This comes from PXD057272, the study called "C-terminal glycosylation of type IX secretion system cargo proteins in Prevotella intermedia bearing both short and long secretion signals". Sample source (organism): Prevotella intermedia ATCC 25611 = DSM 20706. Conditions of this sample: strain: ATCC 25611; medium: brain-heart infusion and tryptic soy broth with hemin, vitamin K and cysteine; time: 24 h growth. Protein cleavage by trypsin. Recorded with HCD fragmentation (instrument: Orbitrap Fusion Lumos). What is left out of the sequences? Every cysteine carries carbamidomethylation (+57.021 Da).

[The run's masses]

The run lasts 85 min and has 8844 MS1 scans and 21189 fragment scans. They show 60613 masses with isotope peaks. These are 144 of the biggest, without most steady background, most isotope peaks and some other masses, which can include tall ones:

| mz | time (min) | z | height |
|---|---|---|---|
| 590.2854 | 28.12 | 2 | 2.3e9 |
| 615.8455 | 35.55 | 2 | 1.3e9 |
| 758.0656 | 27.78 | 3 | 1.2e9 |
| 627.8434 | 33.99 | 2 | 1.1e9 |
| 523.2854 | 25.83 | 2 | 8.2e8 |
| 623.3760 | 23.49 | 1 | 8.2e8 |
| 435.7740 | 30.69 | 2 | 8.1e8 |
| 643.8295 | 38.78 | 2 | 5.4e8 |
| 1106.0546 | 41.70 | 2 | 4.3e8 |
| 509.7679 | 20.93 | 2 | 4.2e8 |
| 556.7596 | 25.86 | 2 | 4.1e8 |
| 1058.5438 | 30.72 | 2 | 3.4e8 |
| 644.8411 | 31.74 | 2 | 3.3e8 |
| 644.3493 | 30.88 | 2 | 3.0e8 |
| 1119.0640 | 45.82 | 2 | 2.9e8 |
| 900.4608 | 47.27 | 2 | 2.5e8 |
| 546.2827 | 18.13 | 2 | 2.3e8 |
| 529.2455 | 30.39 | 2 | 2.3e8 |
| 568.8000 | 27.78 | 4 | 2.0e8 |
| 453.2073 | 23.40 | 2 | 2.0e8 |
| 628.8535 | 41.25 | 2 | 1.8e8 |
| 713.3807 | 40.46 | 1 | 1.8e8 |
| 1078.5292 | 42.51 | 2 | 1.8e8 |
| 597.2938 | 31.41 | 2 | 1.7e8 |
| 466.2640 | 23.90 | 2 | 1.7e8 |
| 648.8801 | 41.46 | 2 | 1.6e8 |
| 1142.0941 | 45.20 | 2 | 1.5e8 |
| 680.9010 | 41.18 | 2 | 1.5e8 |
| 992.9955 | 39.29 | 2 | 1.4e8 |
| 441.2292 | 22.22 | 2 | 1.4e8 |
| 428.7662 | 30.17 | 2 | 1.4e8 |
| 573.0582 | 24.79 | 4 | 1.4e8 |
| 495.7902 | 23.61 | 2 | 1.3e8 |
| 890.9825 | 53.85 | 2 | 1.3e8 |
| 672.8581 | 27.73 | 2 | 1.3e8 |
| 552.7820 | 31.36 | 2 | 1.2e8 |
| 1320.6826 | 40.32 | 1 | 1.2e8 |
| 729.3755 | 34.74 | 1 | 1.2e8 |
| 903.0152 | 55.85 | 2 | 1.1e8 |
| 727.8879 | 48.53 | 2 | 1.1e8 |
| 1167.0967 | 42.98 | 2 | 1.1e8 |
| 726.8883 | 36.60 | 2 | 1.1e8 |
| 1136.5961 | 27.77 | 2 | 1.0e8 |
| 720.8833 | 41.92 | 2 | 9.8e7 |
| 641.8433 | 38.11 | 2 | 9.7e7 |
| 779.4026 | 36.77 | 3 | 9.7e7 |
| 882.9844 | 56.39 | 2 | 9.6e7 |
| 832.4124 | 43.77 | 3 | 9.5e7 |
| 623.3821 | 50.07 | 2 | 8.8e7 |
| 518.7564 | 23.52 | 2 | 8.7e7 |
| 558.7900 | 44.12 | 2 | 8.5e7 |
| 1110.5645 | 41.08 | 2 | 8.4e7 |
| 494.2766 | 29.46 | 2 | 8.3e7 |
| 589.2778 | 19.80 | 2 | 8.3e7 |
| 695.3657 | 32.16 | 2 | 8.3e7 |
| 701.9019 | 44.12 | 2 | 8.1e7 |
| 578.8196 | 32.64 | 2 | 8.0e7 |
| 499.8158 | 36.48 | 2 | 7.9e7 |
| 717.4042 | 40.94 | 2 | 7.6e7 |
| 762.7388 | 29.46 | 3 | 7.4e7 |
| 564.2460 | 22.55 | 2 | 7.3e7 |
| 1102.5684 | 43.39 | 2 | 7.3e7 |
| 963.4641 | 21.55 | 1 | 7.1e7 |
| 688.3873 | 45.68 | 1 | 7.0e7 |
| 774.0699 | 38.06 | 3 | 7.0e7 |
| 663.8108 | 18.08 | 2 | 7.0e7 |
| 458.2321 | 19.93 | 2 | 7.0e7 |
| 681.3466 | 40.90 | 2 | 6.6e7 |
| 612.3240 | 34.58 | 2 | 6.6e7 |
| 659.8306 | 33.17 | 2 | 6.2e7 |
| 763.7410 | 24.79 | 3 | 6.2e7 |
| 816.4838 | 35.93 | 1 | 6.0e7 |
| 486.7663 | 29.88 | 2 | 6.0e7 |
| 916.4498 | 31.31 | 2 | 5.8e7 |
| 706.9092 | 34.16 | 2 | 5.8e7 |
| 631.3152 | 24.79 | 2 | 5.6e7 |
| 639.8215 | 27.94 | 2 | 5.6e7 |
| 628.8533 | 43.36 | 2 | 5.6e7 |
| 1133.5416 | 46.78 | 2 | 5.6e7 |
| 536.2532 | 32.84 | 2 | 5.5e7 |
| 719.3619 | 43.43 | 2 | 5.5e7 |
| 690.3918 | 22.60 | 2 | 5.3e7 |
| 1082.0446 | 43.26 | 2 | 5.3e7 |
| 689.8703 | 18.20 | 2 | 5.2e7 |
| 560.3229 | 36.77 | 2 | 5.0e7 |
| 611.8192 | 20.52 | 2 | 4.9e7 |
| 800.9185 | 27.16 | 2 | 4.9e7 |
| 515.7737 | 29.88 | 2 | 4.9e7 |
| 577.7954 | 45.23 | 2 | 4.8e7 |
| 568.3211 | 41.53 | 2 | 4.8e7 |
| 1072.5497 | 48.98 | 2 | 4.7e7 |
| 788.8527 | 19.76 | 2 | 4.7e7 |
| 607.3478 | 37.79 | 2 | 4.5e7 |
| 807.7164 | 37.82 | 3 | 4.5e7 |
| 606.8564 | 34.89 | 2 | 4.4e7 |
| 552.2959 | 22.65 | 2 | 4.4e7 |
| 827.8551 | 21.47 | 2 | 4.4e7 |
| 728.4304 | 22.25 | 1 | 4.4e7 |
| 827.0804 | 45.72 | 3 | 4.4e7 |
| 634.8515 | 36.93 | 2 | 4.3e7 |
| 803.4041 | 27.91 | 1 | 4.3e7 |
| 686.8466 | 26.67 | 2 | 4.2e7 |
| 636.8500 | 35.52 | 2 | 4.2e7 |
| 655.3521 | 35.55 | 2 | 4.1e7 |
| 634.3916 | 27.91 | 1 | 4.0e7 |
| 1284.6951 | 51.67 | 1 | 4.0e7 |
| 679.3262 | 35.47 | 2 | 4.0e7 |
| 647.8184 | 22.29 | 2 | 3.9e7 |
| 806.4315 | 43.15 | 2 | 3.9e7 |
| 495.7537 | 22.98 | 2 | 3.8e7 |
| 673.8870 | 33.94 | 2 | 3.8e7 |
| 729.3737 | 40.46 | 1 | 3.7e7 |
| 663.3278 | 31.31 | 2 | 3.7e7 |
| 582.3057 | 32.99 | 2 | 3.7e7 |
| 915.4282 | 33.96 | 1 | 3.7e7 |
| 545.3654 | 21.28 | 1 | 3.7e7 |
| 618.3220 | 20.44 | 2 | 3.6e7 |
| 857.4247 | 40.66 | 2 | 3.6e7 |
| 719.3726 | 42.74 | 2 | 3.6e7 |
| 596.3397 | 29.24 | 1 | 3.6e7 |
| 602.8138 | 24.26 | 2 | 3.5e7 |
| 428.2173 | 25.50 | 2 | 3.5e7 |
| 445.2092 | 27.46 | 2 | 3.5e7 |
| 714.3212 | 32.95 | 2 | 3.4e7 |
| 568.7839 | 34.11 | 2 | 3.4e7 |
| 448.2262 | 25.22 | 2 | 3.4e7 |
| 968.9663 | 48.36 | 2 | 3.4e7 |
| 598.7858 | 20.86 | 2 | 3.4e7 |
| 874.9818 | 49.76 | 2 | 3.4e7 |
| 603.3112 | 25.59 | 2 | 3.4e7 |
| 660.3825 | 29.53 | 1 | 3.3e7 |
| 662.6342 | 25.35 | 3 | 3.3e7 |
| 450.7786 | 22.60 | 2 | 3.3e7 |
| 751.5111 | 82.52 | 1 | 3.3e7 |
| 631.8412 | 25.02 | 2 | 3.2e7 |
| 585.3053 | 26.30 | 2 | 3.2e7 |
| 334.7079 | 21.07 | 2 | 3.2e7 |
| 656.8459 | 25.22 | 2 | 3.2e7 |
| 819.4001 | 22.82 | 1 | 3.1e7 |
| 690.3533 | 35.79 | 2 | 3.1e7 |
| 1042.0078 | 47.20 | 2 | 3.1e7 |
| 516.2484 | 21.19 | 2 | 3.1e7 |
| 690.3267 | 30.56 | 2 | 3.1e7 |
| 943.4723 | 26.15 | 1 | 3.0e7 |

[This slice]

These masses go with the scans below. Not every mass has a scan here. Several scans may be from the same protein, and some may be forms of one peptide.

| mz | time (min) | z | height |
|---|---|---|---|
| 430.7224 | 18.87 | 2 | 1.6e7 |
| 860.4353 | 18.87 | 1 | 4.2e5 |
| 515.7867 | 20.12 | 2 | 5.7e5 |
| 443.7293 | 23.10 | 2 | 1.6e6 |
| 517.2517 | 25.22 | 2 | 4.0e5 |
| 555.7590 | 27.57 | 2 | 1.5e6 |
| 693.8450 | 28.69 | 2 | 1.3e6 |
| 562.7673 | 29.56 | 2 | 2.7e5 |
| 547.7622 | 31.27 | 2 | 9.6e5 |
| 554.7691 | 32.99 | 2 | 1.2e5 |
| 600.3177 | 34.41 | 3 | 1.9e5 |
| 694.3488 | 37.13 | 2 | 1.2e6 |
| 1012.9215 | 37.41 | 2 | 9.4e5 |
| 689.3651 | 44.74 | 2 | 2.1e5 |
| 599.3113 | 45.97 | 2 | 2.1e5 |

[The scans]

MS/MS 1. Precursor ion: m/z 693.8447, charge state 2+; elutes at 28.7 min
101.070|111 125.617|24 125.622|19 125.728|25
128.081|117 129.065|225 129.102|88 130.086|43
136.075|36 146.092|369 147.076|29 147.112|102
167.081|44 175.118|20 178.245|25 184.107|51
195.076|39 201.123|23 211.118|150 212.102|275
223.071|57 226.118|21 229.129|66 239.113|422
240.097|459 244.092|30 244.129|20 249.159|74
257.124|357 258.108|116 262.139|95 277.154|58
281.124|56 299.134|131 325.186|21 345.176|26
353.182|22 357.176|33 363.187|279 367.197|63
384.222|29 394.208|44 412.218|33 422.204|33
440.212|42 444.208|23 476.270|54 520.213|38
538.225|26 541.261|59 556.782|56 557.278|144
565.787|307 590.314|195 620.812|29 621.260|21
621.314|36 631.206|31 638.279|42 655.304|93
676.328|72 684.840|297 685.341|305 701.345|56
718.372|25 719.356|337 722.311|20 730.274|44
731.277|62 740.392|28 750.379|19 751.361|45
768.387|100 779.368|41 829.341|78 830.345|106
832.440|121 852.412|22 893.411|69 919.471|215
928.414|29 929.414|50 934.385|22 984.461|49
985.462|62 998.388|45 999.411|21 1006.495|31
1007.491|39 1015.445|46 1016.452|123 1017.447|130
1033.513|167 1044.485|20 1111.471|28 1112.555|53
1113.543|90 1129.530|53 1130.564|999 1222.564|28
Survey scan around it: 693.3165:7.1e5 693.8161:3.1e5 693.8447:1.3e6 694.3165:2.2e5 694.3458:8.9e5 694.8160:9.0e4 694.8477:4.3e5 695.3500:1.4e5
Marked peaks: y(10) = 1130.56 | b(2)-NH3 = 240.10 | b(2)-H2O = 239.11 | b(2) = 257.12 | y(6) = 719.36 | y(10)++ = 565.79 | precursor-H2O++ isotope = 685.34 | precursor-H2O++ = 684.84 | y(3) = 363.19 | int. PN = 212.10 | y(8) = 919.47 | y(5) = 590.31 | y(9) = 1033.51 | y(10)-NH3++ = 557.28 | int. PNS = 299.13 | y(7) = 832.44 | a(1) = 101.07 | y(1) = 147.11 | y(2) = 262.14 | int. PNSIEN = 655.30 | y(10)-NH3 = 1113.54 | y(1)-H2O = 129.10 | b(8)-H2O = 893.41 | a(2) = 229.13 | int. PNSIE = 541.26 | y(6)-H2O = 701.35 | int. PNS-H2O = 281.12 | y(10)-H2O++ = 556.78 | y(4) = 476.27 | y(10)-H2O = 1112.56 | int. PN-CO = 184.11 | y(1)-NH3 = 130.09 | b(7)-H2O = 779.37 | b(9)-H2O isotope = 1007.49 | y(11)-H2O++ isotope = 621.31 | int. IEN = 357.18 | int. PNSI = 412.22 | b(9)-H2O = 1006.50 | int. EN = 244.09 | y(11)-H2O++ = 620.81 | b(11)-H2O = 1222.56 | y(3)-H2O = 345.18 | b(5)-NH3 = 538.23 | int. SI = 201.12 | int. NSIE = 444.21 | int. QP = 226.12 | y(2)-H2O = 244.13
Candidates:
1) QQPNSIENITDK (prob. 0.99)

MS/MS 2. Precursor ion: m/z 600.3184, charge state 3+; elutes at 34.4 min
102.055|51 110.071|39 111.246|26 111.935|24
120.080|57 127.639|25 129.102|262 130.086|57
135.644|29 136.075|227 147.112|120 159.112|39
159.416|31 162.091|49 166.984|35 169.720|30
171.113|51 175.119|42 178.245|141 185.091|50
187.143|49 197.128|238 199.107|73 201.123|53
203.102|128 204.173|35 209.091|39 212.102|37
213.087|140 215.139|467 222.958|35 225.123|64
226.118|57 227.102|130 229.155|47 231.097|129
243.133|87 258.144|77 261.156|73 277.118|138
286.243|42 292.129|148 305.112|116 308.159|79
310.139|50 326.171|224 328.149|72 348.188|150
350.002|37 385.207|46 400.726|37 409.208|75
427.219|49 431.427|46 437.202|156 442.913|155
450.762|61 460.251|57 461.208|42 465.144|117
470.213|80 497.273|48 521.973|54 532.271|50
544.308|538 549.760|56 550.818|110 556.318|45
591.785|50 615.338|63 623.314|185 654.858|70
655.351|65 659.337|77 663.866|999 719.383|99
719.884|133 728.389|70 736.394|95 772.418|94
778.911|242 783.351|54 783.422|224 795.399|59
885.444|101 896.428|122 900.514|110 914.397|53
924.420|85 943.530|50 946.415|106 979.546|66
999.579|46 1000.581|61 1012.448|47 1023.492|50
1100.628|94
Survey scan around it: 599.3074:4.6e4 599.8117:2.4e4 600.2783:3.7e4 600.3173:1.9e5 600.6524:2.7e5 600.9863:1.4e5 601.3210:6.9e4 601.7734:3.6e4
Marked peaks: y(12)++ = 663.87 | y(5) = 544.31 | a(2) = 215.14 | y(1)-H2O = 129.10 | y(14)++ = 778.91 | int. PV = 197.13 | b(3)-H2O = 326.17 | y(3) = 348.19 | int. DP = 213.09 | y(13)-NH3++ = 719.88 | int. EP = 227.10 | int. TE = 231.10 | int. TE-CO = 203.10 | y(1) = 147.11 | y(10)++ = 550.82 | y(8) = 900.51 | y(13)-H2O++ = 719.38 | y(10) = 1100.63 | y(7) = 772.42 | b(2) = 243.13 | y(6) = 659.34 | y(2) = 261.16 | int. EP-CO = 199.11 | int. TEP = 328.15 | y(12)-H2O++ = 654.86 | y(13)++ = 728.39 | y(12)-NH3++ = 655.35 | b(2)-H2O = 225.12 | y(11)++ = 615.34 | y(8)++ = 450.76 | y(1)-NH3 = 130.09 | int. TV = 201.12 | a(1) = 102.06 | int. TEP-H2O = 310.14 | int. DP-CO = 185.09 | int. PETV = 427.22 | y(9) = 999.58 | int. EP-H2O = 209.09
Candidates:
1) ELTEPETVKLDPVSNK (prob. 0.99)

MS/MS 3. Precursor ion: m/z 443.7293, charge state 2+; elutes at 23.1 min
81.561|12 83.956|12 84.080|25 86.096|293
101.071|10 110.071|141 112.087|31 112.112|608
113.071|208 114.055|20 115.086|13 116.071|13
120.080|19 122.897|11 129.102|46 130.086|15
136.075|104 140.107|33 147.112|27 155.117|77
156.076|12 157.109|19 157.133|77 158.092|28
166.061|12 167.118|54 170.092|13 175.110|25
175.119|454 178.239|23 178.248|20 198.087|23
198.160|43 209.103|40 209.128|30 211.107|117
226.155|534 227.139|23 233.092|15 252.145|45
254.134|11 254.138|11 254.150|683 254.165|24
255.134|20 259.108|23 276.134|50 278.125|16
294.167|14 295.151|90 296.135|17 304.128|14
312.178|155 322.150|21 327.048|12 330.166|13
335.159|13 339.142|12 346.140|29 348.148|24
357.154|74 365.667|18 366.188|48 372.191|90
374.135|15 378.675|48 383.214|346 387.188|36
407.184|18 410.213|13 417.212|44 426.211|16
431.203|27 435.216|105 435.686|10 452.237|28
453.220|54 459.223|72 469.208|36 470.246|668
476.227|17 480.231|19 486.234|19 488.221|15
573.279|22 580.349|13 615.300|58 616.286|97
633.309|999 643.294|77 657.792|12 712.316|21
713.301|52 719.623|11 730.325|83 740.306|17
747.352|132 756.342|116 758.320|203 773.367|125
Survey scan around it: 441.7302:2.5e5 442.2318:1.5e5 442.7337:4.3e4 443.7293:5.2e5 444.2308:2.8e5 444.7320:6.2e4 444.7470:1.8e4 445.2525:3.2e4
Marked peaks: y(5) = 633.31 | b(2) = 254.15 | y(4) = 470.25 | a(1) = 112.11 | a(2) = 226.16 | y(1) = 175.12 | y(3) = 383.21 | imm L/I = 86.10 | y(2) = 312.18 | imm H = 110.07 | y(6) = 747.35 | precursor-NH3++ = 435.22 | imm Y = 136.08 | y(5)-NH3 = 616.29 | y(2)-NH3 = 295.15 | y(6)-NH3 = 730.33 | y(5)-H2O = 615.30 | y(4)-NH3 = 453.22 | y(3)-NH3 = 366.19 | b(3) = 417.21 | int. AH = 209.10 | b(1) = 140.11 | imm R-NH3 = 112.09 | y(1)-NH3 = 158.09 | y(4)-H2O = 452.24 | b(4)-H2O = 486.23 | y(1)-H2O = 157.11 | y(6)-NH3++ = 365.67 | int. SAH = 296.14 | int. SAH-H2O = 278.13 | y(2)-H2O = 294.17
Candidates:
1) [+26.0157]-LNYSAHR (prob. 0.85)

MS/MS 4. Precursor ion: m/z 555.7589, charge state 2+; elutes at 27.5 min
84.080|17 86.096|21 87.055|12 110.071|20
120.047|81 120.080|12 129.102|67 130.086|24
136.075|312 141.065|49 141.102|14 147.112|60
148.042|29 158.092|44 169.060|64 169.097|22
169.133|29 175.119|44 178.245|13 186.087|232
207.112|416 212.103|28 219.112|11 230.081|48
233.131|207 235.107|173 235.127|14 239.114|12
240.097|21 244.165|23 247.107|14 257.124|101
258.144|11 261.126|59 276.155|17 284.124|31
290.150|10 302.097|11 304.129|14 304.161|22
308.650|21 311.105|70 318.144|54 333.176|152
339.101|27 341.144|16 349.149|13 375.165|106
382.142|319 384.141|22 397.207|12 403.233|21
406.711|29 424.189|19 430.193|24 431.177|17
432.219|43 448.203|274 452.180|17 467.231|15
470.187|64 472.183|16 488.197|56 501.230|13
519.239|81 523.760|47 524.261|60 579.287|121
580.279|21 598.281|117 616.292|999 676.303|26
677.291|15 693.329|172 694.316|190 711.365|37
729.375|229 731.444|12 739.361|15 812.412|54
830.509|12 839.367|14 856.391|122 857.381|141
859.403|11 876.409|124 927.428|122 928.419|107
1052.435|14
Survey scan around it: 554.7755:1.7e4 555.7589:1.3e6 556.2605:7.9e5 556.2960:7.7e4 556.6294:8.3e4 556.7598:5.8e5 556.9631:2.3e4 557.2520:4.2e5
Marked peaks: y(6) = 616.29 | a(2) = 207.11 | b(3) = 382.14 | imm Y = 136.08 | y(4) = 448.20 | y(7) = 729.38 | int. M[+15.9949]I-CO = 233.13 | b(2) = 235.11 | y(3) = 333.18 | y(8) = 876.41 | y(6)-H2O = 598.28 | y(5) = 519.24 | int. YM[+15.9949] = 311.11 | y(1)-H2O = 129.10 | int. PADGE = 470.19 | y(1) = 147.11 | precursor-CH4SO++ isotope = 524.26 | int. M[+15.9949]I = 261.13 | b(3)-CH4SO = 318.14 | y(8)-CH4SO = 812.41 | precursor-CH4SO++ = 523.76 | y(7)-H2O = 711.37 | int. PAD = 284.12 | y(1)-NH3 = 130.09 | y(4)-H2O = 430.19 | int. PA = 169.10 | y(6)++ = 308.65 | imm L/I = 86.10 | int. YM[+15.9949]I = 424.19 | y(4)-NH3 = 431.18 | imm K-NH3 = 84.08 | y(2) = 276.16 | int. PADG = 341.14 | int. PA-CO = 141.10 | y(5)-H2O = 501.23 | int. IPAD = 397.21 | int. DGE = 302.10 | y(2)-H2O = 258.14
Candidates:
1) AYM[+15.9949]IPADGEK (prob. 0.99)

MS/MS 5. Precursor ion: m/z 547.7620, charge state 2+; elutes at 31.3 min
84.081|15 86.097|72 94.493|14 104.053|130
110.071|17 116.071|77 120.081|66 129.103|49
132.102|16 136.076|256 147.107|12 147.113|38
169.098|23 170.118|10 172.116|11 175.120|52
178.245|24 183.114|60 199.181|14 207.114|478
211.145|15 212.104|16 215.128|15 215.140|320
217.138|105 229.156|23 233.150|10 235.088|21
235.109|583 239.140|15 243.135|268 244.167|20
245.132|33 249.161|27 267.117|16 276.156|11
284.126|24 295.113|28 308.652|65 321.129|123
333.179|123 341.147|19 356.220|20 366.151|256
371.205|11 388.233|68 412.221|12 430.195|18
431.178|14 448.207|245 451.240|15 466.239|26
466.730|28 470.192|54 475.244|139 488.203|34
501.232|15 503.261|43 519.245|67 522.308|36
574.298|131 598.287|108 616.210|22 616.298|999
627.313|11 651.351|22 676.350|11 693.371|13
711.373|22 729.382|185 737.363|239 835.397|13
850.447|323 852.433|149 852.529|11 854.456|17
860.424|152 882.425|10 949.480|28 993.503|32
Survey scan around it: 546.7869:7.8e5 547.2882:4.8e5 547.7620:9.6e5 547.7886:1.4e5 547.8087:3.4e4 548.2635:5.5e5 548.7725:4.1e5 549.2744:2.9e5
Compared with scan 4, this peptide measures about 15.99 Da lighter. Shared peaks include that scan's y(1), y(2), y(3), y(4), y(5), y(6), y(6)++ and y(7). Shifted by that mass: scan 4's b(3) to 366.15, y(8) to 860.42.
Marked peaks: y(6) = 616.30 | b(2) = 235.11 | a(2) = 207.11 | b(3) = 366.15 | imm Y = 136.08 | y(4) = 448.21 | y(7) = 729.38 | y(8) = 860.42 | imm M = 104.05 | y(3) = 333.18 | y(6)-H2O = 598.29 | int. MI-CO = 217.14 | imm L/I = 86.10 | y(5) = 519.25 | y(6)++ = 308.65 | int. PADGE = 470.19 | y(1)-H2O = 129.10 | y(1) = 147.11 | int. MI = 245.13 | int. YM = 295.11 | int. PAD = 284.13 | int. PA = 169.10 | y(7)-H2O = 711.37 | int. PADG = 341.15 | y(4)-H2O = 430.20 | int. YM-CO = 267.12 | imm K-NH3 = 84.08 | y(5)-H2O = 501.23 | int. IP = 211.15 | y(4)-NH3 = 431.18 | y(2) = 276.16
Candidates:
1) AYMIPADGEK (prob. 0.99)

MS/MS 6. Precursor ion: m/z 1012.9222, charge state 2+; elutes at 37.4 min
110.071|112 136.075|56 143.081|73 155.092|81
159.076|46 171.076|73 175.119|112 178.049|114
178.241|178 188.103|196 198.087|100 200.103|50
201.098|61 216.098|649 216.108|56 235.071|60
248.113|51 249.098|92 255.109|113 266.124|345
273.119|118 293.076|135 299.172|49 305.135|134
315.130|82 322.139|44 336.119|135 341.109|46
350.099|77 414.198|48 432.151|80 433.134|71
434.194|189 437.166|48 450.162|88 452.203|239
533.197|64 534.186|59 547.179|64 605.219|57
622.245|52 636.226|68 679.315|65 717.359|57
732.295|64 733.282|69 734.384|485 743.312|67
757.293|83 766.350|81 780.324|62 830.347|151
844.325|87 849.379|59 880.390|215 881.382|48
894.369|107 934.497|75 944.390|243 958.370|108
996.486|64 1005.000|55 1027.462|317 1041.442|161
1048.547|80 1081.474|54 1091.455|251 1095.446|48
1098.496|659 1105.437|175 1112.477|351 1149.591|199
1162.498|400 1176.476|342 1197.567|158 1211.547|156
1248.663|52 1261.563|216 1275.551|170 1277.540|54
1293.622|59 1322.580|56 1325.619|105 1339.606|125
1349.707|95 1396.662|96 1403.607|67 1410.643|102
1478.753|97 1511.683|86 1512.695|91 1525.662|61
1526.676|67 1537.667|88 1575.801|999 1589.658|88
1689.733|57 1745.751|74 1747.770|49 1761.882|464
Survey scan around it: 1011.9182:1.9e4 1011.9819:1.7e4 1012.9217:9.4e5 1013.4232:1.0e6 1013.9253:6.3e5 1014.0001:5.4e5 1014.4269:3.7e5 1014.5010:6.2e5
Marked peaks: b(2) = 216.10 | a(2) = 188.10 | y(11) = 1275.55 | b(3) = 273.12 | b(3)-H2O = 255.11 | y(1) = 175.12 | b(2)-H2O = 198.09 | y(14) = 1589.66 | b(7)-NH3 = 733.28 | y(12) = 1403.61 | b(7)-H2O = 732.30 | b(5)-H2O = 533.20 | b(5)-NH3 = 534.19 | b(6)-NH3 = 605.22 | imm Y = 136.08 | b(6) = 622.25
Candidates:
1) NTGYDAQEAFNSGNSMYR (prob. 0.40)

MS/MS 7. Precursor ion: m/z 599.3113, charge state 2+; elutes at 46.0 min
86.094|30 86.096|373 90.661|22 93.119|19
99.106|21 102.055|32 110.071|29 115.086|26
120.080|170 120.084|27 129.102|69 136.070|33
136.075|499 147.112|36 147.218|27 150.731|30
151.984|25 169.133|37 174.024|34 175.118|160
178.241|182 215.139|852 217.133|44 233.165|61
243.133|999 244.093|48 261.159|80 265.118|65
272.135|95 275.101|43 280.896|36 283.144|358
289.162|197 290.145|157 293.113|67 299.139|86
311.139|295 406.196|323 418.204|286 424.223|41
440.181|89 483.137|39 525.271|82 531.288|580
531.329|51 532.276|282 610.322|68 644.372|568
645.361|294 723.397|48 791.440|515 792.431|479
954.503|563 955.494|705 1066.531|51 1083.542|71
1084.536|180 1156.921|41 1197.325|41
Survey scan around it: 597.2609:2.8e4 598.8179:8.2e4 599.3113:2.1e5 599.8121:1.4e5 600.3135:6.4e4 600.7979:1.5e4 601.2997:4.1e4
Marked peaks: no assignments
Candidates: unidentified

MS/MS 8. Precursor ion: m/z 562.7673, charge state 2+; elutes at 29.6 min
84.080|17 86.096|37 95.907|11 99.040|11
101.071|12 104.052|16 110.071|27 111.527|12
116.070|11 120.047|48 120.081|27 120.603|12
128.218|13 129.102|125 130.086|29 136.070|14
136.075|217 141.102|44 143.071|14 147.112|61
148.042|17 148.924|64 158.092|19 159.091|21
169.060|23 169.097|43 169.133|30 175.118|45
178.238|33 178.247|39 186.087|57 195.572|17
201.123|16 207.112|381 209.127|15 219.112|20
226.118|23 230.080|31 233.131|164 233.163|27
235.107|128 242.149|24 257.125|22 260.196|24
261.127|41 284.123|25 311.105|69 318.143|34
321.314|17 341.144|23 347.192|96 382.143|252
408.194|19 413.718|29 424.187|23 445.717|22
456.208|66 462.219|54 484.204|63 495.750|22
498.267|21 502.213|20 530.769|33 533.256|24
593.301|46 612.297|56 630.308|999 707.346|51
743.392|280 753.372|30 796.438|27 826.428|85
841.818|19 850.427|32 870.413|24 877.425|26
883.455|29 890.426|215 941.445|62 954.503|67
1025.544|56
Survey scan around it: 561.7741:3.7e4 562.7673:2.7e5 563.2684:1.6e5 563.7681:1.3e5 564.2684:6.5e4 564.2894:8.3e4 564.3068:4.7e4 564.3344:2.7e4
Against scan 4, this peptide measures about 14.02 Da heavier. Recurring here: scan 4's b(2), b(3) and y(1). Shifted by that mass: scan 4's y(3) to 347.19, y(4) to 462.22, y(5) to 533.26, y(6) to 630.31, y(7) to 743.39.
Marked peaks: y(6) = 630.31 | a(2) = 207.11 | y(7) = 743.39 | b(3) = 382.14 | imm Y = 136.08 | y(8) = 890.43 | int. M[+15.9949]I-CO = 233.13 | b(2) = 235.11 | y(1)-H2O = 129.10 | y(3) = 347.19 | y(8)-CH4SO = 826.43 | int. YM[+15.9949] = 311.11 | int. PADGE[+14.0157] = 484.20 | y(1) = 147.11 | y(6)-H2O = 612.30 | y(4) = 462.22 | int. PA-CO = 141.10 | int. PA = 169.10 | int. M[+15.9949]I = 261.13 | imm L/I = 86.10 | b(3)-CH4SO = 318.14 | precursor-CH4SO++ = 530.77 | y(1)-NH3 = 130.09 | y(8)-CH4SO++ = 413.72 | int. PAD = 284.12 | y(5) = 533.26 | int. YM[+15.9949]I = 424.19 | int. PADG = 341.14 | y(8)++ = 445.72 | imm K-NH3 = 84.08 | imm M = 104.05
Candidates:
1) AYM[+15.9949]IPADGE[+14.0157]K (prob. 0.85)

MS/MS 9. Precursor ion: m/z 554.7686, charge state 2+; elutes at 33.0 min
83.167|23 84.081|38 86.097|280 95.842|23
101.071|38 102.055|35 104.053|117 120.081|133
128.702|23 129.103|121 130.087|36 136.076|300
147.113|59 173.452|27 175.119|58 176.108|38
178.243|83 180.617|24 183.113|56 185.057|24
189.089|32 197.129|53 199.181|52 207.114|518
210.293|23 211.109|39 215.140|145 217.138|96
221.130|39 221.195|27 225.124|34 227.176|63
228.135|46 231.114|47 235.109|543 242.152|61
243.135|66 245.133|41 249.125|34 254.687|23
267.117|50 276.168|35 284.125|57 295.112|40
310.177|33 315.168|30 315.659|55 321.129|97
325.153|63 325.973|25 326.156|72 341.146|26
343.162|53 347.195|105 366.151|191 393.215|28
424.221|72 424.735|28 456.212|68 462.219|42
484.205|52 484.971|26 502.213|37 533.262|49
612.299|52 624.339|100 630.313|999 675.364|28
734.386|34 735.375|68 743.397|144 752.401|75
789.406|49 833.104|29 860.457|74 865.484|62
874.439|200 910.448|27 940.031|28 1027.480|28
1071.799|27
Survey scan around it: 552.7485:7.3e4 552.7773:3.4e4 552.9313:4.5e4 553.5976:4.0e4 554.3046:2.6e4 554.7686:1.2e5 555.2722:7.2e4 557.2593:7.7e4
Compared with scan 5, the neutral mass is about 14.01 Da heavier. Recurring here: scan 5's b(2), b(3) and y(1). Shifted by that mass, divided by the ion's charge: scan 5's y(3) to 347.20, y(4) to 462.22, y(5) to 533.26, y(6) to 630.31, y(6)++ to 315.66.
Marked peaks: y(6) = 630.31 | b(2) = 235.11 | a(2) = 207.11 | imm Y = 136.08 | imm L/I = 86.10 | y(8) = 874.44 | b(3) = 366.15 | y(7) = 743.40 | y(1)-H2O = 129.10 | imm M = 104.05 | y(3) = 347.20 | int. MI-CO = 217.14 | y(1) = 147.11 | int. PAD = 284.13 | y(6)++ = 315.66 | int. PADGE[+14.0157] = 484.21 | y(6)-H2O = 612.30 | int. YM-CO = 267.12 | y(5) = 533.26 | y(4) = 462.22 | int. MI = 245.13 | int. YM = 295.11 | imm K-NH3 = 84.08 | y(1)-NH3 = 130.09 | int. PADG = 341.15
Candidates:
1) AYMIPADGE[+14.0157]K (prob. 0.85)

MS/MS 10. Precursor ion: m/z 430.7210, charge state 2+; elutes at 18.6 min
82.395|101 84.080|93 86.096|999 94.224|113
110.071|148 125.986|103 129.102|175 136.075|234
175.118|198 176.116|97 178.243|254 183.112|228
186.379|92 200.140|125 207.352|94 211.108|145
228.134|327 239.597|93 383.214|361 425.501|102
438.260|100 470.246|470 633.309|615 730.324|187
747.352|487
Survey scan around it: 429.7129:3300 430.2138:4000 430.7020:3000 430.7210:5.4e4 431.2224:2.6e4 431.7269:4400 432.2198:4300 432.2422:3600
Relative to scan 3, the neutral mass is about 26.02 Da lighter. The peaks in common include scan 3's y(1), y(3), y(4), y(5) and y(6). Moved by the same mass: that scan's b(2) to 228.13.
Marked peaks: imm L/I = 86.10 | y(5) = 633.31 | y(6) = 747.35 | y(4) = 470.25 | y(3) = 383.21 | b(2) = 228.13 | imm Y = 136.08 | y(1) = 175.12 | y(6)-NH3 = 730.32 | imm H = 110.07 | b(2)-NH3 = 211.11 | a(2) = 200.14
Candidates:
1) LNYSAHR (prob. 0.99)

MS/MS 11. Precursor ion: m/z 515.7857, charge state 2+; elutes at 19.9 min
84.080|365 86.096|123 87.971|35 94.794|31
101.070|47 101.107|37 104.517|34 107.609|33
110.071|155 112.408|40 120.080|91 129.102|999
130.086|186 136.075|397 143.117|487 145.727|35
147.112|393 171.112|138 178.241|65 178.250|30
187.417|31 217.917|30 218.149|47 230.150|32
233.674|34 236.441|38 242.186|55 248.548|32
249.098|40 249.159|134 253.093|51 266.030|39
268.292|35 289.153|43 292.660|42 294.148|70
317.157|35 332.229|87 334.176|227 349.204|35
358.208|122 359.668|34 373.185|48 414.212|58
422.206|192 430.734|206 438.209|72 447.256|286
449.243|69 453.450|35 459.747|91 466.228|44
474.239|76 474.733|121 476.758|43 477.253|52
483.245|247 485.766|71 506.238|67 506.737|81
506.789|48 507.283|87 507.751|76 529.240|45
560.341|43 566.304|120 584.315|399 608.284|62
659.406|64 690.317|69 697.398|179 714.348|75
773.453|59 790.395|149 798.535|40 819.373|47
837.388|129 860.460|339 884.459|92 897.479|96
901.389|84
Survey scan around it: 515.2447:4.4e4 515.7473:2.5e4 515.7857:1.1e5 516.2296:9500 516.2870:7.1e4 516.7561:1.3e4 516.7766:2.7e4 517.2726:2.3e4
Marked peaks: y(1)-H2O = 129.10 | a(2) = 143.12 | b(5) = 584.32 | imm Y = 136.08 | y(1) = 147.11 | imm K-NH3 = 84.08 | y(7) = 860.46 | b(4) = 447.26 | b(3) = 334.18 | y(7)++ = 430.73 | y(1)-NH3 = 130.09 | y(6) = 697.40 | imm H = 110.07 | b(2) = 171.11 | imm L/I = 86.10 | b(5)-H2O = 566.30 | b(8) = 884.46 | y(3) = 332.23 | int. HN[+0.9840]GK = 438.21 | int. YIH = 414.21 | int. HN[+0.9840] = 253.09 | int. YIHN[+0.9840] = 529.24 | b(5)++ = 292.66 | imm K = 101.11 | y(6)++ = 349.20
Candidates:
1) GIYIHN[+0.9840]GKK (prob. 0.99)

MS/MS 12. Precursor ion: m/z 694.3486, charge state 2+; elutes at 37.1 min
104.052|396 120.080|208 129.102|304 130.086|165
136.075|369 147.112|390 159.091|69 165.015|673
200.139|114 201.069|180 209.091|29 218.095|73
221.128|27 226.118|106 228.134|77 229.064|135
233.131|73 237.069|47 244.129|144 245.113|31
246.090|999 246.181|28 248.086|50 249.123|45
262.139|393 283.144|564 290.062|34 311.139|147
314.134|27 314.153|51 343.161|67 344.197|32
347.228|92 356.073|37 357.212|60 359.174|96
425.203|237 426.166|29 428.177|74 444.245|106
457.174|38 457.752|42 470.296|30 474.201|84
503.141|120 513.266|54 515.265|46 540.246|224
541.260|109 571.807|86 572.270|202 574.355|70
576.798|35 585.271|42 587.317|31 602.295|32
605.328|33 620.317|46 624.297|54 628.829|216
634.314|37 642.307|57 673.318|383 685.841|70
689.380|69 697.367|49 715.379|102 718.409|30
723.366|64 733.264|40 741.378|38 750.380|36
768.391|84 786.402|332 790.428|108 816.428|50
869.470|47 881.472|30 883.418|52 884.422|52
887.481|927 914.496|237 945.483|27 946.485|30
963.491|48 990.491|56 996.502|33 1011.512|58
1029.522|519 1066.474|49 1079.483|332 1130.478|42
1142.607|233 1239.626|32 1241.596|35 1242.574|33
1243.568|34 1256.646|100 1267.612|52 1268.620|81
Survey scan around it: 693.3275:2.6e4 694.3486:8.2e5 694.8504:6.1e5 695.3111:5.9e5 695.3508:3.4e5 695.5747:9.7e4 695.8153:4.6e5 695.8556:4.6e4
Marked peaks: b(2) = 246.09 | int. FY-CO = 283.14 | y(8) = 1029.52 | imm M = 104.05 | y(2) = 262.14 | y(1) = 147.11 | y(5) = 673.32 | imm Y = 136.08 | y(6) = 786.40 | y(1)-H2O = 129.10 | y(7) = 914.50 | y(3) = 425.20 | y(9) = 1142.61 | y(10)++ = 628.83 | imm F = 120.08 | y(4) = 572.27 | y(1)-NH3 = 130.09 | int. FY = 311.14 | y(2)-H2O = 244.13 | b(2)-NH3 = 229.06 | int. NI-CO = 200.14 | b(6) = 715.38 | y(10) = 1256.65 | b(3) = 359.17 | y(9)++ = 571.81 | y(6)-H2O = 768.39 | b(4) = 474.20 | int. NI = 228.13 | a(2) = 218.10 | precursor-NH3++ = 685.84 | int. NID = 343.16 | int. IDK = 357.21 | y(8)-H2O = 1011.51 | b(7) = 816.43 | b(6)-H2O = 697.37 | b(8) = 963.49 | y(10)-NH3++ = 620.32 | y(8)++ = 515.27 | int. TF = 249.12 | b(5)-NH3 = 585.27 | y(7)++ = 457.75 | b(4)-NH3 = 457.17 | b(10) = 1241.60 | y(10)-NH3 = 1239.63 | b(5) = 602.30 | y(2)-NH3 = 245.11 | b(8)-H2O isotope = 946.49 | int. IDKL = 470.30 | int. FYD = 426.17 | int. TF-CO = 221.13 | b(8)-H2O = 945.48
Candidates:
1) MNIDKLTFYDK (prob. 0.99)

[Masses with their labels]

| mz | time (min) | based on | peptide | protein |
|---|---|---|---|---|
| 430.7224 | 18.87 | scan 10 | LNYSAHR | Peptidase M6 (A0A2M8M7Z6) |
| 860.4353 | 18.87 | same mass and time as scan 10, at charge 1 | LNYSAHR | Peptidase M6 (A0A2M8M7Z6) |
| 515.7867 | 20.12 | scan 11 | GIYIHN[+0.9840]GKK | Peptidase M6 (A0A2M8M7Z6) |
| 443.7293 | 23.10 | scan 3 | [+26.0157]-LNYSAHR | Peptidase M6 (A0A2M8M7Z6) |
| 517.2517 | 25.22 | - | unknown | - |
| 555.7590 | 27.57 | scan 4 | AYM[+15.9949]IPADGEK | Peptidase M6 (A0A2M8M7Z6) |
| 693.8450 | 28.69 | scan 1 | QQPNSIENITDK | Peptidase M6 (A0A2M8M7Z6) |
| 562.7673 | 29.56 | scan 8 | AYM[+15.9949]IPADGE[+14.0157]K | Peptidase M6 (A0A2M8M7Z6) |
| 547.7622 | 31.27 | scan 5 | AYMIPADGEK | Peptidase M6 (A0A2M8M7Z6) |
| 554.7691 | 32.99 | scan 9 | AYMIPADGE[+14.0157]K | Peptidase M6 (A0A2M8M7Z6) |
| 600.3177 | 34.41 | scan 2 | ELTEPETVKLDPVSNK | Peptidase M6 (A0A2M8M7Z6) |
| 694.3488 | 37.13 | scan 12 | MNIDKLTFYDK | Peptidase M6 (A0A2M8M7Z6) |
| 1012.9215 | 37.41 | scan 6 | NTGYDAQEAFNSGNSMYR (only a guess) | - |
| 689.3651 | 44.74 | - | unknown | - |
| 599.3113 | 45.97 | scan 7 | unknown | - |

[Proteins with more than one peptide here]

- Scans 1, 2, 3, 4, 5, 8, 9, 10, 11 and 12: 6 peptides of Peptidase M6 (CUB97_03000, A0A2M8M7Z6). These scans cover residues 386-401, 477-493, 502-512, 536-547 and 571-579 of its 583 residues.